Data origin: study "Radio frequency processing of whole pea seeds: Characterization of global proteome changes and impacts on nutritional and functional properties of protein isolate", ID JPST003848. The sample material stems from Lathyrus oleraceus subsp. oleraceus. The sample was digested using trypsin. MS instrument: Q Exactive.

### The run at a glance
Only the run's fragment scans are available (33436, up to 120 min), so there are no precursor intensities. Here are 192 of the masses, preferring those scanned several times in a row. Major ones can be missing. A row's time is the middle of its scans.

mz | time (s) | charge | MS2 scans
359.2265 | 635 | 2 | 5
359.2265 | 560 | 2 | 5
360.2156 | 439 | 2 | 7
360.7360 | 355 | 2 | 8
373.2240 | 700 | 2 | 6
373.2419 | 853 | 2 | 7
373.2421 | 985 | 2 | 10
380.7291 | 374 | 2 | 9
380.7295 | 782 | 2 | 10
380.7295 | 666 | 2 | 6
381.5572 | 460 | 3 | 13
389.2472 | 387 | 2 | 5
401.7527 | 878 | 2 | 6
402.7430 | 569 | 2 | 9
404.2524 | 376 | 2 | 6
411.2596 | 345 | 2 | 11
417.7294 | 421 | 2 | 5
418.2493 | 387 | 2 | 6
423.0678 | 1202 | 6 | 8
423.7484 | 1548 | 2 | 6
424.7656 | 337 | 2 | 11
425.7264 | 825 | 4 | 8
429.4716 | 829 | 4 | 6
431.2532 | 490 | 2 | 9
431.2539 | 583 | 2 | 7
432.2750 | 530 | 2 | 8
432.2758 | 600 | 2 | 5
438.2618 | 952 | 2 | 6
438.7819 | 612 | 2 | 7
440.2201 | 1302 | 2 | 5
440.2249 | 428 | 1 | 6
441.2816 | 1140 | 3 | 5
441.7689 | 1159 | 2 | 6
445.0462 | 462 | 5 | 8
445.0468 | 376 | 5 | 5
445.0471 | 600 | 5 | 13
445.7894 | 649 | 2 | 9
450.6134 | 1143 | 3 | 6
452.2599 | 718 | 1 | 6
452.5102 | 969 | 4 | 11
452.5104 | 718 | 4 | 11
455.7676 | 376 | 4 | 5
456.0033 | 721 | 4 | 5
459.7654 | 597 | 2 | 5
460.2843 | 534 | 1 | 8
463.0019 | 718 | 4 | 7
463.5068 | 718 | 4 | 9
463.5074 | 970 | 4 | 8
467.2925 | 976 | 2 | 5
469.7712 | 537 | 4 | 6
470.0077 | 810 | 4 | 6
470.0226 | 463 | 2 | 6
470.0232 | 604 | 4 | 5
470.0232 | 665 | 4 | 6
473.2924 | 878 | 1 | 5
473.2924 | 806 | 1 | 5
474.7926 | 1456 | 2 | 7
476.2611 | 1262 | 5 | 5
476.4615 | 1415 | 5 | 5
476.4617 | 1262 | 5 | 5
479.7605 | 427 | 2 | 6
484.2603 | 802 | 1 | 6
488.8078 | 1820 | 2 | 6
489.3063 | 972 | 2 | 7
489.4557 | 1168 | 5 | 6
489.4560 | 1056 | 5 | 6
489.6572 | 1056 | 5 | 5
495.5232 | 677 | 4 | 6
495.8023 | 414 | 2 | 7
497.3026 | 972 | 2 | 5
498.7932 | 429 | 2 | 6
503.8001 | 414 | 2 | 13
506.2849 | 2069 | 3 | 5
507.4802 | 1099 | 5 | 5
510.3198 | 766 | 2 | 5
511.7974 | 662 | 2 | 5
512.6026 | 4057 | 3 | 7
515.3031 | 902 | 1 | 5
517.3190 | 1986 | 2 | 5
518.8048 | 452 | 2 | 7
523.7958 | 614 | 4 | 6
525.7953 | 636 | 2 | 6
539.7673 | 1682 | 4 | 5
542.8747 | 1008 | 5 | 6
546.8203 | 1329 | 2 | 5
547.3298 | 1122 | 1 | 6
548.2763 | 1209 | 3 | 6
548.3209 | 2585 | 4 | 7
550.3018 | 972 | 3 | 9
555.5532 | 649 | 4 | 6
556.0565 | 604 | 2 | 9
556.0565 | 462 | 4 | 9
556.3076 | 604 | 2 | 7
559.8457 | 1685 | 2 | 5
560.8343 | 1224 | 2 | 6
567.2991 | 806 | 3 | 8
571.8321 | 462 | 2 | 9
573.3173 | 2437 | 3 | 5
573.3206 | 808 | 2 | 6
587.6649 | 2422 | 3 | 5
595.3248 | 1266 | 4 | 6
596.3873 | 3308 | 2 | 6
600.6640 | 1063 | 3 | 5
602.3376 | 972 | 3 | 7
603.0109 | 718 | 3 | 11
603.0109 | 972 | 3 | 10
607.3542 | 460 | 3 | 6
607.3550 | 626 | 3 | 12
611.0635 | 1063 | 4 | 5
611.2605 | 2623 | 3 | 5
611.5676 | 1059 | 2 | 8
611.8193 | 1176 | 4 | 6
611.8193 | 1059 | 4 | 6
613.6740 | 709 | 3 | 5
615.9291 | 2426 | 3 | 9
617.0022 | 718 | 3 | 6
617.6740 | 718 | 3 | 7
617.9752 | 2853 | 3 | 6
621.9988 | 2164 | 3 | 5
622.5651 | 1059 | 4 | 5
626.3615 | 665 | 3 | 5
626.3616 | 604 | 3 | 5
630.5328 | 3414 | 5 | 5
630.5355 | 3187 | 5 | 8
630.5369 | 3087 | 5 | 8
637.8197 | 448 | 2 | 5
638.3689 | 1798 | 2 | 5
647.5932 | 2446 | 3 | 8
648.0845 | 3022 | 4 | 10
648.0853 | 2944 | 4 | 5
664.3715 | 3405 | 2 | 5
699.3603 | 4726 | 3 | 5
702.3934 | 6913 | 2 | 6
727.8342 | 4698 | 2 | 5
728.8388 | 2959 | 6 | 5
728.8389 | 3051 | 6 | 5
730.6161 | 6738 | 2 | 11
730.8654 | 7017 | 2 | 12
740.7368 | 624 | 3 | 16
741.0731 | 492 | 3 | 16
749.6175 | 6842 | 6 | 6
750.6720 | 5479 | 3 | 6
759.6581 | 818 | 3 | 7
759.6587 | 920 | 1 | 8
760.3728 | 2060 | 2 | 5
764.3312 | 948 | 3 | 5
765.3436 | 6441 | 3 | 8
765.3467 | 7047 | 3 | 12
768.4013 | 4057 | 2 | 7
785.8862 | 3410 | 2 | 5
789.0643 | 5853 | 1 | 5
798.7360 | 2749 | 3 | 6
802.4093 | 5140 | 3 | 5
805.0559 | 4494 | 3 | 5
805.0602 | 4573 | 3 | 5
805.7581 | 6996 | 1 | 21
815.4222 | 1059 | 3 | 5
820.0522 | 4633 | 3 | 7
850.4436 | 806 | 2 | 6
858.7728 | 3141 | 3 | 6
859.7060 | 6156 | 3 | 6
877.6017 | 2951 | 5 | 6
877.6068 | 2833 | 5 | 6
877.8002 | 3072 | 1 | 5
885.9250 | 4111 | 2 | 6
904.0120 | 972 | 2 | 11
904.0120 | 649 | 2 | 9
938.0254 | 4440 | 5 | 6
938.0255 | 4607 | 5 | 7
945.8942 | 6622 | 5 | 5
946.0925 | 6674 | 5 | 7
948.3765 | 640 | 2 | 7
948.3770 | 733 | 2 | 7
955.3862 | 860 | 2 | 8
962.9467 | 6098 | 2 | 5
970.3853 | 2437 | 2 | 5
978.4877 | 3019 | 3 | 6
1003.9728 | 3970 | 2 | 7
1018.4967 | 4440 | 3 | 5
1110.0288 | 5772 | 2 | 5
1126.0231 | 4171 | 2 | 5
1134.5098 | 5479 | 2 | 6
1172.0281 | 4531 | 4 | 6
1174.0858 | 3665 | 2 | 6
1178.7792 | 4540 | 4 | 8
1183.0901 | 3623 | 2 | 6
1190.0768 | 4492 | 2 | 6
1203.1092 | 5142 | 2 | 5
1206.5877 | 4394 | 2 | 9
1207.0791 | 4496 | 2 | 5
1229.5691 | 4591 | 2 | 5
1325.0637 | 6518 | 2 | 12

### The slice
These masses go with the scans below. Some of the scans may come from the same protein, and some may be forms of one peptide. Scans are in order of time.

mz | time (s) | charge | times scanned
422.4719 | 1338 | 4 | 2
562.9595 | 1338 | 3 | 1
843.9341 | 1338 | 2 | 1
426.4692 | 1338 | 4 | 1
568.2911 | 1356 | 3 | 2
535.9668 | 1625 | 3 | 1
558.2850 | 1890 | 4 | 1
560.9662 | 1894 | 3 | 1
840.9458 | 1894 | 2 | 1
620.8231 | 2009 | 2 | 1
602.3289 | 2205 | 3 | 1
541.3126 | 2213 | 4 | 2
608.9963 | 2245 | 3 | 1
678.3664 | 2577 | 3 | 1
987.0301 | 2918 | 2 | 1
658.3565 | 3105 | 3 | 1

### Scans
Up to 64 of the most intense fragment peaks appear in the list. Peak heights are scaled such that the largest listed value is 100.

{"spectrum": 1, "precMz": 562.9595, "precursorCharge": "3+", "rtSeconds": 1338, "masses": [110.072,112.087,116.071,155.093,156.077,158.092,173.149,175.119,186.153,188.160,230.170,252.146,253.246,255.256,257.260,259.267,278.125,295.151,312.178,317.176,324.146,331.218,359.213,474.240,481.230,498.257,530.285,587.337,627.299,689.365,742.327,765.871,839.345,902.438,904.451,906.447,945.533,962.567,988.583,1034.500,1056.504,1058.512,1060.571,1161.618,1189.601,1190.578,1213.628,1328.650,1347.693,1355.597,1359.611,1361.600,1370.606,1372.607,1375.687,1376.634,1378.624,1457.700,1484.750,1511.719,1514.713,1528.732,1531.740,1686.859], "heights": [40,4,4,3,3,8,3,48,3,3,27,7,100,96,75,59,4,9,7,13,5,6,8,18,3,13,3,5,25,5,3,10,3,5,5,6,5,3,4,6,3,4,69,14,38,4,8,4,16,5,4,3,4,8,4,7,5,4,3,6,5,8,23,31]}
Fragment ions: 110.072 (immonium H); 112.087 (immonium R-17); 158.092 (y1-17); 175.119 (y1); 230.170 (cleaved tag); 295.151 (y2-17); 312.178 (y2); 331.218 (a1); 359.213 (b1); 474.240 (b2); 481.230 (y3-17); 498.257 (y3); 587.337 (internal-DK[TMT6plex]N); 627.299 (y4); 742.327 (y5); 839.345 (y6-17); 945.533 (b4); 1060.571 (b5); 1161.618 (a6); 1189.601 (b6); 1213.628 (y7); 1328.650 (y8); 1347.693 (a7); 1375.687 (b7); 1686.859 (parent)
Likeliest peptide: [TMT6plex]-EDK[TMT6plex]NDEWHR
Confidence: secure
From: Heat shock protein (KIW84_072960, Q8H1A6)

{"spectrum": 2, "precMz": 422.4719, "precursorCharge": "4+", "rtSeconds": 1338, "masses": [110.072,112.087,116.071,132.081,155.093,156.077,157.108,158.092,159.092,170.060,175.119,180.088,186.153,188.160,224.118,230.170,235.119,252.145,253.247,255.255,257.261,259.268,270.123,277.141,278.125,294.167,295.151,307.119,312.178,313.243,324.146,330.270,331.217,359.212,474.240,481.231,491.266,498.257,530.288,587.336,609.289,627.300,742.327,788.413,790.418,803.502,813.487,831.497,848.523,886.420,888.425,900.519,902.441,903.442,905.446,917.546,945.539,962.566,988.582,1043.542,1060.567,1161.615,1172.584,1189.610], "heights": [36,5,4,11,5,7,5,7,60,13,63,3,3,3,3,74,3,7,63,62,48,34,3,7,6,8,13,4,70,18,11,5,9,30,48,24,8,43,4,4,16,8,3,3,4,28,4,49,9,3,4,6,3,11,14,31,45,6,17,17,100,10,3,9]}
The same neutral mass as scan 1, in a different charge state and at about the same time. Shared peaks include scan 1's b4, b5, b6, y1, y2, y3, y4 and y5.
Fragment ions: 110.072 (immonium H); 112.087 (immonium R-17); 157.108 (y1-18); 158.092 (y1-17); 159.092 (immonium W); 175.119 (y1); 230.170 (cleaved tag); 294.167 (y2-18); 295.151 (y2-17); 312.178 (y2); 324.146 (internal-WH); 331.217 (a1); 359.212 (b1); 474.240 (b2); 481.231 (y3-17); 498.257 (y3); 587.336 (internal-DK[TMT6plex]N); 609.289 (y4-18); 627.300 (y4); 742.327 (y5); 803.502 (a3); 813.487 (b3-18); 831.497 (b3); 917.546 (a4); 945.539 (b4); 1043.542 (b5-17); 1060.567 (b5); 1161.615 (a6); 1172.584 (b6-17); 1189.610 (b6)
Likeliest peptide: [TMT6plex]-EDK[TMT6plex]NDEWHR
Confidence: secure
From: Heat shock protein (KIW84_072960, Q8H1A6)

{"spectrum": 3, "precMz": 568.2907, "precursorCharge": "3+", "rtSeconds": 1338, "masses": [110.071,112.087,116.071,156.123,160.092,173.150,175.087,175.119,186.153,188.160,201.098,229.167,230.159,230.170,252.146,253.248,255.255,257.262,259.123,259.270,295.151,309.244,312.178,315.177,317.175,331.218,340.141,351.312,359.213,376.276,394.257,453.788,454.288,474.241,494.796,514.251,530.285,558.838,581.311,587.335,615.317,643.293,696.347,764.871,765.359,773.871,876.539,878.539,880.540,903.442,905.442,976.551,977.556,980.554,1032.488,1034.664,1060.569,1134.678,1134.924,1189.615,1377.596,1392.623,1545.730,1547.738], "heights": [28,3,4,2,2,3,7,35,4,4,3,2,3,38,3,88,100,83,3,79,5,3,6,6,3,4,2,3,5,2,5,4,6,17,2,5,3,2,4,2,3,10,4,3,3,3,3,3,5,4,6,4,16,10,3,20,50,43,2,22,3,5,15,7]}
Against scan 2, this peptide measures about 15.99 Da heavier. The peaks in common include that scan's b1, b2, b5, b6, y1 and y2. Moved by the same mass: that scan's y3 to 514.251, y4 to 643.293.
Fragment ions: 110.071 (immonium H); 112.087 (immonium R-17); 175.119 (y1); 230.170 (cleaved tag); 295.151 (y2-17); 312.178 (y2); 331.218 (a1); 359.213 (b1); 474.241 (b2); 514.251 (y3); 587.335 (internal-DK[TMT6plex]N); 615.317 (y7^2); 643.293 (y4); 696.347 (b7^2); 764.871 (b8^2); 1060.569 (b5); 1189.615 (b6)
Likeliest peptide: [TMT6plex]-EDK[TMT6plex]NDEW[Oxidation]HR
Confidence: probable
From: Heat shock protein (KIW84_072960, Q8H1A6)

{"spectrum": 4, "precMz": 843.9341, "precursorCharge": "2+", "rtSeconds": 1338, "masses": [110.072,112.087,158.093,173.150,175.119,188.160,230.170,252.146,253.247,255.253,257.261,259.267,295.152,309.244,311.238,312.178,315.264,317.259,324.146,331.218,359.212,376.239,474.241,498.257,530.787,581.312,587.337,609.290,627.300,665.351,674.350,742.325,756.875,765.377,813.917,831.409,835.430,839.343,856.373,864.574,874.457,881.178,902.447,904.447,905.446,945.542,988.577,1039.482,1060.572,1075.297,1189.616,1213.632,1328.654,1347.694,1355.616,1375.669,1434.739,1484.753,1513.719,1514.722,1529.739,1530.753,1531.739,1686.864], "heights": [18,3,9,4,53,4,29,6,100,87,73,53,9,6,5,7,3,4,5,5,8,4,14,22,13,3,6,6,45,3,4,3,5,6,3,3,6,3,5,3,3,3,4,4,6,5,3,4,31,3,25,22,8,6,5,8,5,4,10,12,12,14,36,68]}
Same neutral mass as scan 1, in a different charge state and at about the same time. Recurring here: that scan's b6, y1, y2, y3, y4, y5, y7 and y8.
Fragment ions: 110.072 (immonium H); 112.087 (immonium R-17); 158.093 (y1-17); 175.119 (y1); 230.170 (cleaved tag); 295.152 (y2-17); 312.178 (y2); 331.218 (a1); 359.212 (b1); 474.241 (b2); 498.257 (y3); 530.787 (b5^2); 587.337 (internal-DK[TMT6plex]N); 609.290 (y4-18); 627.300 (y4); 742.325 (y5); 756.875 (b8^2); 835.430 (parent-17^2); 839.343 (y6-17); 856.373 (y6); 945.542 (b4); 1060.572 (b5); 1189.616 (b6); 1213.632 (y7); 1328.654 (y8); 1686.864 (parent)
Likeliest peptide: [TMT6plex]-EDK[TMT6plex]NDEWHR
Confidence: secure
From: Heat shock protein (KIW84_072960, Q8H1A6)

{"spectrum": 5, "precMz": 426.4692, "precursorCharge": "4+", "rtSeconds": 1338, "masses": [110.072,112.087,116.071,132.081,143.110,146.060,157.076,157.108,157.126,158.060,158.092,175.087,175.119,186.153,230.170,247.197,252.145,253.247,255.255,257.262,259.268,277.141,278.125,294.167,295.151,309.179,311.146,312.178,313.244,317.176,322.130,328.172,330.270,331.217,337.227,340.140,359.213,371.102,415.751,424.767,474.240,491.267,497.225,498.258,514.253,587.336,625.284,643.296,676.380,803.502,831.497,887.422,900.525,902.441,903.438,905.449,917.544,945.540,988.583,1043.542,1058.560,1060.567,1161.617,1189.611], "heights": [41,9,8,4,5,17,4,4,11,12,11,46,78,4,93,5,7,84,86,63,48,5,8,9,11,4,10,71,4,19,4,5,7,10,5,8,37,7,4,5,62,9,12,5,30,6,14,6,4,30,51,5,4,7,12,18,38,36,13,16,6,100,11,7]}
The same neutral mass as scan 3, at another charge and at about the same time. Shared peaks include that scan's b1, b2, b5, b6, y1, y2, y3 and y4.
Fragment ions: 110.072 (immonium H); 112.087 (immonium R-17); 157.108 (y1-18); 158.092 (y1-17); 175.119 (y1); 230.170 (cleaved tag); 294.167 (y2-18); 295.151 (y2-17); 312.178 (y2); 331.217 (a1); 340.140 (internal-W[Oxidation]H); 359.213 (b1); 474.240 (b2); 497.225 (y3-17); 514.253 (y3); 587.336 (internal-DK[TMT6plex]N); 625.284 (y4-18); 643.296 (y4); 803.502 (a3); 831.497 (b3); 917.544 (a4); 945.540 (b4); 1043.542 (b5-17); 1060.567 (b5); 1161.617 (a6); 1189.611 (b6)
Likeliest peptide: [TMT6plex]-EDK[TMT6plex]NDEW[Oxidation]HR
Confidence: favoured
From: Heat shock protein (KIW84_072960, Q8H1A6), if the peptide is right

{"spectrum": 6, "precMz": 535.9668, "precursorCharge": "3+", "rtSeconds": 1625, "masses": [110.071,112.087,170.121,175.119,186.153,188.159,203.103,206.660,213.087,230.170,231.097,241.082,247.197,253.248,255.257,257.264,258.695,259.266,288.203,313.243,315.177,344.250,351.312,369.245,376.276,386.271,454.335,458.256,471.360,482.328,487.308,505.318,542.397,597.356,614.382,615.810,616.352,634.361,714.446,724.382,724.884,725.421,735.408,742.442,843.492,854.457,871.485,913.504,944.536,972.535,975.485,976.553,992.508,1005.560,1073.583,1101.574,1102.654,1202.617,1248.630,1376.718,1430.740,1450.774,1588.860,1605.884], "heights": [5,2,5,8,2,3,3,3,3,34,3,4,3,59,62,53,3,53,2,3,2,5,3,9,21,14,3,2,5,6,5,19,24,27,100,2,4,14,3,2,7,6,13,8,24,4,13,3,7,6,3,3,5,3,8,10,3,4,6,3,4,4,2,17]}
Fragment ions: 112.087 (immonium R-17); 230.170 (cleaved tag); 376.276 (y1); 386.271 (b1); 471.360 (a2); 482.328 (b2-17); 487.308 (y2-18); 505.318 (y2); 597.356 (b3-17); 614.382 (b3); 615.810 (b8^2); 616.352 (y3-18); 634.361 (y3); 714.446 (a4); 735.408 (y4); 742.442 (b4); 843.492 (a5); 854.457 (b5-17); 871.485 (b5); 944.536 (a6); 972.535 (b6); 975.485 (y6-17); 992.508 (y6); 1073.583 (a7); 1101.574 (b7); 1202.617 (y8-18); 1605.884 (parent)
Likeliest peptide: [TMT6plex]-RLDQETEEK[TMT6plex]
Confidence: secure
From: V-type proton ATPase subunit G (KIW84_061941, A0A9D4W3V5)

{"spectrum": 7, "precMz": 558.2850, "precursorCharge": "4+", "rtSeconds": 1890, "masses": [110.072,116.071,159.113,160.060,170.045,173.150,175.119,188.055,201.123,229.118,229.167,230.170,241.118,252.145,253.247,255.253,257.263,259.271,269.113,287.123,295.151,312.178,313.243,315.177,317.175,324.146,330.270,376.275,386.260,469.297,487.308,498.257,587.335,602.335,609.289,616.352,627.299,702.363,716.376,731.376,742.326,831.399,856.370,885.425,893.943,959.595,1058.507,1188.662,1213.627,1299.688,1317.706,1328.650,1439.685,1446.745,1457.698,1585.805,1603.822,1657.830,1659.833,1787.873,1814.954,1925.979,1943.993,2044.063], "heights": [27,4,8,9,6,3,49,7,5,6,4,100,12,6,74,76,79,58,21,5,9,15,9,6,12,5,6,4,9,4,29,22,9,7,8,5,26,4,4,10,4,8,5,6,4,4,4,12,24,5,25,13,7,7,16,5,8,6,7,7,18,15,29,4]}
Compared with scan 2, this peptide measures about 543.25 Da heavier. Shared peaks include that scan's y1, y2, y3, y4 and y5. Moved by the same mass: scan 2's b5 to 1603.822 (b9 here).
Fragment ions: 110.072 (immonium H); 175.119 (y1); 230.170 (cleaved tag); 241.118 (y3-17^2); 295.151 (y2-17); 312.178 (y2); 498.257 (y3); 587.335 (internal-DK[TMT6plex]N); 602.335 (internal-EDK[TMT6plex]); 609.289 (y4-18); 627.299 (y4); 702.363 (internal-DK[TMT6plex]ND); 716.376 (internal-EDK[TMT6plex]N); 742.326 (y5); 856.370 (y6); 1213.627 (y7); 1328.650 (y8); 1439.685 (y9-18); 1457.698 (y9); 1585.805 (b9-18); 1603.822 (b9)
Likeliest peptide: [TMT6plex]-SVEK[Succinyl]EDK[TMT6plex]NDEWHR
Confidence: probable
From: Heat shock protein (KIW84_072960, Q8H1A6)

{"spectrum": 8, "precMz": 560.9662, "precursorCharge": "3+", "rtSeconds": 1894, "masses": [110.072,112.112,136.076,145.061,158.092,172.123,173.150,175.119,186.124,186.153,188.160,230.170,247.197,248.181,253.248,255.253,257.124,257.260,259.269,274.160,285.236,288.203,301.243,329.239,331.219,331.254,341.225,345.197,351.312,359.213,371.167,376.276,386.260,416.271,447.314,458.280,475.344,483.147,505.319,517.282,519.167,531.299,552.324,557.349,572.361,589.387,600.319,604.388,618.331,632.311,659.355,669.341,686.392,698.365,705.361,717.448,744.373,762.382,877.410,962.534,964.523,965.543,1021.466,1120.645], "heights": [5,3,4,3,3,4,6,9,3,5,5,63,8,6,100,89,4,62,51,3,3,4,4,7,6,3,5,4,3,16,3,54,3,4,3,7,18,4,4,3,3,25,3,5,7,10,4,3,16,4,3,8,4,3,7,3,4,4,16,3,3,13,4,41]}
Fragment ions: 230.170 (cleaved tag); 301.243 (a1); 329.239 (b1); 376.276 (y1); 416.271 (b2); 475.344 (y2); 531.299 (b3); 572.361 (y3-17); 589.387 (y3); 600.319 (b4-18); 618.331 (b4); 705.361 (b5); 717.448 (y5); 744.373 (b6-18); 762.382 (b6); 877.410 (b7); 1021.466 (b9)
Likeliest peptide: [TMT6plex]-VSDSSGDSGANVK[TMT6plex]
Confidence: secure
From: V-type proton ATPase subunit G (KIW84_061941, A0A9D4W3V5)

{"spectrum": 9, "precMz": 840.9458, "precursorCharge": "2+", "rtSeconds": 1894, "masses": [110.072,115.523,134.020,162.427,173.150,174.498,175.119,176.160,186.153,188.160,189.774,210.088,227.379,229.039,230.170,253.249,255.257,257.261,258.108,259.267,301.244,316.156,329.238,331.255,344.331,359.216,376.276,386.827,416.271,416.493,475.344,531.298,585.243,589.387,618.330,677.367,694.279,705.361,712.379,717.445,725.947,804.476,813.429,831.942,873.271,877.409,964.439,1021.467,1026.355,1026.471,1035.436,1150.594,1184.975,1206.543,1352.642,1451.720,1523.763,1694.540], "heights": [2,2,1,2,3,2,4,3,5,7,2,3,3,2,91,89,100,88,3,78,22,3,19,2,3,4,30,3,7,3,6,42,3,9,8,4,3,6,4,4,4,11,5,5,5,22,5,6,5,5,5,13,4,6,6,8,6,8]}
The same neutral mass as scan 8, in a different charge state and at about the same time. Recurring here: scan 8's b4, b5, b7, b9, y1, y2, y3 and y5.
Fragment ions: 230.170 (cleaved tag); 301.244 (a1); 329.238 (b1); 376.276 (y1); 416.271 (b2); 475.344 (y2); 531.298 (b3); 589.387 (y3); 618.330 (b4); 677.367 (a5); 705.361 (b5); 717.445 (y5); 804.476 (y6); 831.942 (parent-18^2); 877.409 (b7); 964.439 (b8); 1021.467 (b9); 1150.594 (y10); 1206.543 (b11); 1352.642 (y12)
Likeliest peptide: [TMT6plex]-VSDSSGDSGANVK[TMT6plex]
Confidence: secure
From: V-type proton ATPase subunit G (KIW84_061941, A0A9D4W3V5)

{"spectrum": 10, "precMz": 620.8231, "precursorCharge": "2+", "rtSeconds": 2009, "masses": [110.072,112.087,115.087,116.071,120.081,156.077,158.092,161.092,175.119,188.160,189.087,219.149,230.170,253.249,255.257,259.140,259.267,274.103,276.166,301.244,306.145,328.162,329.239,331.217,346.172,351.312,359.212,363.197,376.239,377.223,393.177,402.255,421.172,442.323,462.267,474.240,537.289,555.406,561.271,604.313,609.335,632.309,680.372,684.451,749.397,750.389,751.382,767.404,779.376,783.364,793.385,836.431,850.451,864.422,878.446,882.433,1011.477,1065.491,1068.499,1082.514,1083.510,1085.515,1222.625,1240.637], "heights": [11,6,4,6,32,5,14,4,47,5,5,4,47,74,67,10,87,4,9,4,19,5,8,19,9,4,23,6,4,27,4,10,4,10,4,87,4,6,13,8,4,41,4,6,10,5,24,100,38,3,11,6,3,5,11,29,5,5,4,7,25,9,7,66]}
Fragment ions: 112.087 (immonium R-17); 120.081 (immonium F); 158.092 (y1-17); 161.092 (internal-ST-28); 175.119 (y1); 189.087 (internal-ST); 230.170 (cleaved tag); 259.140 (y2-17); 274.103 (internal-N[Deamidated]SA); 276.166 (y2); 306.145 (internal-SAF); 331.217 (a1); 346.172 (y3-17); 359.212 (b1); 363.197 (y3); 421.172 (internal-N[Deamidated]SAF); 462.267 (y4); 474.240 (b2); 561.271 (b3); 604.313 (a4); 609.335 (y5); 632.309 (b4); 680.372 (y6); 749.397 (y7-18); 751.382 (a5); 767.404 (y7); 779.376 (b5); 850.451 (a6); 864.422 (y8-18); 878.446 (b6); 882.433 (y8); 1240.637 (parent)
Likeliest peptide: [TMT6plex]-EN[Deamidated]SAFVSTR
Confidence: secure
From: Heat shock protein (KIW84_072960, Q8H1A6)

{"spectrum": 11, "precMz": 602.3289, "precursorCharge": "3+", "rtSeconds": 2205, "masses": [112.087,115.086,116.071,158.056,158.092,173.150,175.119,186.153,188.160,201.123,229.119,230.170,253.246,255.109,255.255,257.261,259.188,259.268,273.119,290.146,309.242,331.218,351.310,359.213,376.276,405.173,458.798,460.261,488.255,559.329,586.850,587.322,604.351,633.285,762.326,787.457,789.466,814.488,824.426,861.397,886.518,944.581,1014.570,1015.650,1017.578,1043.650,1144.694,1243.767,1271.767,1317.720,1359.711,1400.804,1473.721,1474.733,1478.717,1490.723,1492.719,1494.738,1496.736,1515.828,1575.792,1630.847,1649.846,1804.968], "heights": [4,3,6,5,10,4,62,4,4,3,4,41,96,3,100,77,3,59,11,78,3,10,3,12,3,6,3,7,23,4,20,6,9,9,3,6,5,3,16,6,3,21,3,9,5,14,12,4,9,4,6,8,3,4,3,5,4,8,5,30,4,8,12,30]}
Fragment ions: 112.087 (immonium R-17); 158.092 (y1-17); 175.119 (y1); 230.170 (cleaved tag); 273.119 (y2-17); 290.146 (y2); 331.218 (a1); 359.213 (b1); 405.173 (y3); 460.261 (a2); 488.255 (b2); 559.329 (a3); 586.850 (b6^2); 587.322 (b3); 633.285 (y5); 762.326 (y6); 861.397 (y7); 944.581 (b4); 1015.650 (a5); 1043.650 (b5); 1243.767 (a7); 1271.767 (b7); 1317.720 (y9); 1400.804 (b8); 1515.828 (b9); 1630.847 (b10); 1804.968 (parent)
Likeliest peptide: [TMT6plex]-EEVK[TMT6plex]VEVEDDR
Confidence: secure
From: Heat shock protein (KIW84_072960, Q8H1A6)

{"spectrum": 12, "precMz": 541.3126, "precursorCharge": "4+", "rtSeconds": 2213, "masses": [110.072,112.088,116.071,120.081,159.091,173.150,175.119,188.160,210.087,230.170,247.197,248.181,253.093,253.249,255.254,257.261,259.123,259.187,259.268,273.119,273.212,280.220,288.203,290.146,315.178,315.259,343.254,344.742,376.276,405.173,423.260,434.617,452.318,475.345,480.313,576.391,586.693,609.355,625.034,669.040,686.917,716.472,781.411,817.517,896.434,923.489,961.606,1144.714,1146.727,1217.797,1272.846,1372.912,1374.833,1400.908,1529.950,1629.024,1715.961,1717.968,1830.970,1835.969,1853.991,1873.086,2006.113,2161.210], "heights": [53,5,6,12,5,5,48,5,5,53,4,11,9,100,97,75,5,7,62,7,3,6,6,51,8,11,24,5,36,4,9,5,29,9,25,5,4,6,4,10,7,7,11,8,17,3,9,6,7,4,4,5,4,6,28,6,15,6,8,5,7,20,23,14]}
Against scan 11, the neutral mass is about 357.26 Da heavier. The peaks in common include scan 11's y1, y2 and y3. Shifted by that mass: that scan's b1 to 716.472 (b2 here), b5 to 1400.908 (b6 here), b7 to 1629.024 (b8 here), b9 to 1873.086 (b10 here).
Fragment ions: 112.088 (immonium R-17); 175.119 (y1); 230.170 (cleaved tag); 273.119 (y2-17); 290.146 (y2); 405.173 (y3); 423.260 (b3^2); 434.617 (b5^3); 586.693 (b9^3); 625.034 (b10^3); 716.472 (b2); 817.517 (a3); 1372.912 (a6); 1400.908 (b6); 1529.950 (b7); 1629.024 (b8); 1873.086 (b10)
Likeliest peptide: [TMT6plex]-K[TMT6plex]EEVK[TMT6plex]VEVEDDR
Confidence: secure
From: Heat shock protein (KIW84_072960, Q8H1A6)

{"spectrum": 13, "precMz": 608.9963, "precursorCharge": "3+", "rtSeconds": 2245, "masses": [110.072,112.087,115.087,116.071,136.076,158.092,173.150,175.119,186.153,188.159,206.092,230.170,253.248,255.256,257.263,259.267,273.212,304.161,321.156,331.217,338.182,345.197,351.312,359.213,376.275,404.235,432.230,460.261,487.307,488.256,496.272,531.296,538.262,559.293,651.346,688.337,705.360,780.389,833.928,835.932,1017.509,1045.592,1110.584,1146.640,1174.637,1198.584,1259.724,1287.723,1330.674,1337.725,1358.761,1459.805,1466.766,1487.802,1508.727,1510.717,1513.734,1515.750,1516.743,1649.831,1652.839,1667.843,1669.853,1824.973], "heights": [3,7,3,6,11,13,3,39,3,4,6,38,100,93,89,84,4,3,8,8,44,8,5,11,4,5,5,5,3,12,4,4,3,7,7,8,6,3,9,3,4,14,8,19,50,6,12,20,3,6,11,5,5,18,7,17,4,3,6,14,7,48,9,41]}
Fragment ions: 112.087 (immonium R-17); 136.076 (immonium Y); 158.092 (y1-17); 175.119 (y1); 230.170 (cleaved tag); 321.156 (y2-17); 331.217 (a1); 338.182 (y2); 359.213 (b1); 460.261 (a2); 488.256 (b2); 531.296 (a3); 538.262 (y4); 559.293 (b3); 651.346 (y5); 688.337 (b4); 780.389 (y6); 1045.592 (b5); 1146.640 (a6); 1174.637 (b6); 1259.724 (a7); 1287.723 (b7); 1337.725 (y9); 1358.761 (b8); 1459.805 (a9); 1466.766 (y10); 1487.802 (b9); 1824.973 (parent)
Likeliest peptide: [TMT6plex]-EEAEK[TMT6plex]EIAEYR
Confidence: secure
From: V-type proton ATPase subunit G (KIW84_061941, A0A9D4W3V5)

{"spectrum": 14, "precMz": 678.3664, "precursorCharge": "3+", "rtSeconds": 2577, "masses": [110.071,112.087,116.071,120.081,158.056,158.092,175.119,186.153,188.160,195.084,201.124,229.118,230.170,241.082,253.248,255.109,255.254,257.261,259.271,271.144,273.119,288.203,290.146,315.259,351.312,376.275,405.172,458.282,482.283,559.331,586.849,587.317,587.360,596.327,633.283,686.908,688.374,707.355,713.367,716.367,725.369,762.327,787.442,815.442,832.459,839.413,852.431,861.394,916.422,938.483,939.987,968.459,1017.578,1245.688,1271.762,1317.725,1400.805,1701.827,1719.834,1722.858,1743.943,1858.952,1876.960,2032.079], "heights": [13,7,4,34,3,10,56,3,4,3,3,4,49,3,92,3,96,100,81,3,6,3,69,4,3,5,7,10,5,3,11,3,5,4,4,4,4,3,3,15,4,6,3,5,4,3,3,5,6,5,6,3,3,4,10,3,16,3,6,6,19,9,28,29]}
Against scan 12, this peptide measures about 129.14 Da lighter. The peaks in common include scan 12's y1, y2 and y3. Moved by the same mass: that scan's b6 to 1271.762, b7 to 1400.805, b10 to 1743.943.
Fragment ions: 112.087 (immonium R-17); 158.092 (y1-17); 175.119 (y1); 230.170 (cleaved tag); 273.119 (y2-17); 290.146 (y2); 405.172 (y3); 458.282 (b1); 559.331 (a2); 586.849 (b5^2); 633.283 (y5); 688.374 (a3); 716.367 (b3); 762.327 (y6); 787.442 (a4); 815.442 (b4); 861.394 (y7); 1271.762 (b6); 1317.725 (y9); 1400.805 (b7); 1743.943 (b10)
Likeliest peptide: [TMT6plex]-K[Succinyl]EEVK[TMT6plex]VEVEDDR
Confidence: probable
From: Heat shock protein (KIW84_072960, Q8H1A6)

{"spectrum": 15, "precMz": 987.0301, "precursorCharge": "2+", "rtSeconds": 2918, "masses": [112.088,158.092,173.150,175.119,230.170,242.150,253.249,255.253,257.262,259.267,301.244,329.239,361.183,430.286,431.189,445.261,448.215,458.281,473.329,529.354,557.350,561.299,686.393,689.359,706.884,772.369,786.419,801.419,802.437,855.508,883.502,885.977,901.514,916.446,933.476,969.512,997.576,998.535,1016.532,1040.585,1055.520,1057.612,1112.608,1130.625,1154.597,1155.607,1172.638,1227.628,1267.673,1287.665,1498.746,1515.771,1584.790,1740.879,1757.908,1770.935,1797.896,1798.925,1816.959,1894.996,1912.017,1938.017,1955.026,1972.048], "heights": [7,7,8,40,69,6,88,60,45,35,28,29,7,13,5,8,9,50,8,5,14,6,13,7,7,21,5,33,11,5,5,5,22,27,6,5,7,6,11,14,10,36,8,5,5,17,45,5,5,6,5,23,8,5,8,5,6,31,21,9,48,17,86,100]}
Fragment ions: 112.088 (immonium R-17); 158.092 (y1-17); 175.119 (y1); 230.170 (cleaved tag); 242.150 (internal-LQ); 301.244 (a1); 329.239 (b1); 361.183 (y3); 430.286 (a2); 431.189 (y4-17); 448.215 (y4); 458.281 (b2); 529.354 (a3); 557.350 (b3); 561.299 (y5); 686.393 (b4); 689.359 (y6); 706.884 (b10^2); 801.419 (b5); 802.437 (y7); 883.502 (y8-18); 901.514 (y8); 916.446 (b6); 1040.585 (y9-17); 1055.520 (b7-17); 1057.612 (y9); 1154.597 (b8-17); 1155.607 (y10-17); 1172.638 (y10); 1267.673 (b9-17); 1287.665 (y11); 1498.746 (y13-17); 1515.771 (y13); 1770.935 (a14); 1798.925 (b14)
Likeliest peptide: [TMT6plex]-VEVEDDRVLQISGER
Confidence: secure
From: Heat shock protein (KIW84_072960, Q8H1A6)

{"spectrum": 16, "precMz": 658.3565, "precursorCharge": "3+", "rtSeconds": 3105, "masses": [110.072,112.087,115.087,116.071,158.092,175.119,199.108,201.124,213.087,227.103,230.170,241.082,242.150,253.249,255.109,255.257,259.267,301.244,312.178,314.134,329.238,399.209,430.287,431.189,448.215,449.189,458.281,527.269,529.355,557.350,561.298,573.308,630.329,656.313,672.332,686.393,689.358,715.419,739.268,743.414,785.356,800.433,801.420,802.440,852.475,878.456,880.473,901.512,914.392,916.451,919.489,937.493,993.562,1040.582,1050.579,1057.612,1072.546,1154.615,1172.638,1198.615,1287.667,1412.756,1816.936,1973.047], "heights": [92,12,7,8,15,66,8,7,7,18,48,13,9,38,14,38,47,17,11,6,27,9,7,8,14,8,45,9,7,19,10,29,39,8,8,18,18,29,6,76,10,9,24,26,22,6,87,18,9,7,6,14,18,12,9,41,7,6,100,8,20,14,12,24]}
Same neutral mass as scan 15, at another charge, but 3 min later. Shared peaks include scan 15's y4, y5, y6, y7, y8, y9, y10 and y11.
Fragment ions: 112.087 (immonium R-17); 158.092 (y1-17); 175.119 (y1); 201.124 (internal-IS); 230.170 (cleaved tag); 242.150 (internal-LQ); 301.244 (a1); 329.238 (b1); 430.287 (a2); 431.189 (y4-17); 448.215 (y4); 458.281 (b2); 529.355 (a3); 557.350 (b3); 561.298 (y5); 672.332 (y6-17); 686.393 (b4); 689.358 (y6); 801.420 (b5); 802.440 (y7); 901.512 (y8); 916.451 (b6); 1040.582 (y9-17); 1057.612 (y9); 1072.546 (b7); 1172.638 (y10); 1287.667 (y11); 1412.756 (b10); 1973.047 (parent)
Likeliest peptide: [TMT6plex]-VEVEDDRVLQISGER
Confidence: secure
From: Heat shock protein (KIW84_072960, Q8H1A6)

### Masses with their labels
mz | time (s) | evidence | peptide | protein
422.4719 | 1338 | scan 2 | [TMT6plex]-EDK[TMT6plex]NDEWHR | Heat shock protein (Q8H1A6)
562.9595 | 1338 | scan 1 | [TMT6plex]-EDK[TMT6plex]NDEWHR | Heat shock protein (Q8H1A6)
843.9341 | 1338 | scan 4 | [TMT6plex]-EDK[TMT6plex]NDEWHR | Heat shock protein (Q8H1A6)
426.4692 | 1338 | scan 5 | [TMT6plex]-EDK[TMT6plex]NDEW[Oxidation]HR (uncertain) | Heat shock protein (Q8H1A6), if the peptide is right
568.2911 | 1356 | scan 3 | [TMT6plex]-EDK[TMT6plex]NDEW[Oxidation]HR | Heat shock protein (Q8H1A6)
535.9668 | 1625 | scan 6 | [TMT6plex]-RLDQETEEK[TMT6plex] | V-type proton ATPase subunit G (A0A9D4W3V5)
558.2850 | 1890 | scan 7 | [TMT6plex]-SVEK[Succinyl]EDK[TMT6plex]NDEWHR | Heat shock protein (Q8H1A6)
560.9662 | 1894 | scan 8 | [TMT6plex]-VSDSSGDSGANVK[TMT6plex] | V-type proton ATPase subunit G (A0A9D4W3V5)
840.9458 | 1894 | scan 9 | [TMT6plex]-VSDSSGDSGANVK[TMT6plex] | V-type proton ATPase subunit G (A0A9D4W3V5)
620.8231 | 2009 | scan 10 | [TMT6plex]-EN[Deamidated]SAFVSTR | Heat shock protein (Q8H1A6)
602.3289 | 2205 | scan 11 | [TMT6plex]-EEVK[TMT6plex]VEVEDDR | Heat shock protein (Q8H1A6)
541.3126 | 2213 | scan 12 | [TMT6plex]-K[TMT6plex]EEVK[TMT6plex]VEVEDDR | Heat shock protein (Q8H1A6)
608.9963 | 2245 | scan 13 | [TMT6plex]-EEAEK[TMT6plex]EIAEYR | V-type proton ATPase subunit G (A0A9D4W3V5)
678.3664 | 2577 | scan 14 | [TMT6plex]-K[Succinyl]EEVK[TMT6plex]VEVEDDR | Heat shock protein (Q8H1A6)
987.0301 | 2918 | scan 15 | [TMT6plex]-VEVEDDRVLQISGER | Heat shock protein (Q8H1A6)
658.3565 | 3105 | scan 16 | [TMT6plex]-VEVEDDRVLQISGER | Heat shock protein (Q8H1A6)

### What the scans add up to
- Scans 1, 2, 3, 4, 7, 10, 11, 12, 14, 15 and 16: 6 peptides of Heat shock protein (KIW84_072960, Q8H1A6). These scans cover residues 44-52 and 73-105 of its 158 residues. Scan 5 may belong here too.
- Scans 6, 8, 9 and 13: 3 peptides of V-type proton ATPase subunit G (KIW84_061941, A0A9D4W3V5). These scans cover residues 40-50 and 61-82 of its 110 residues.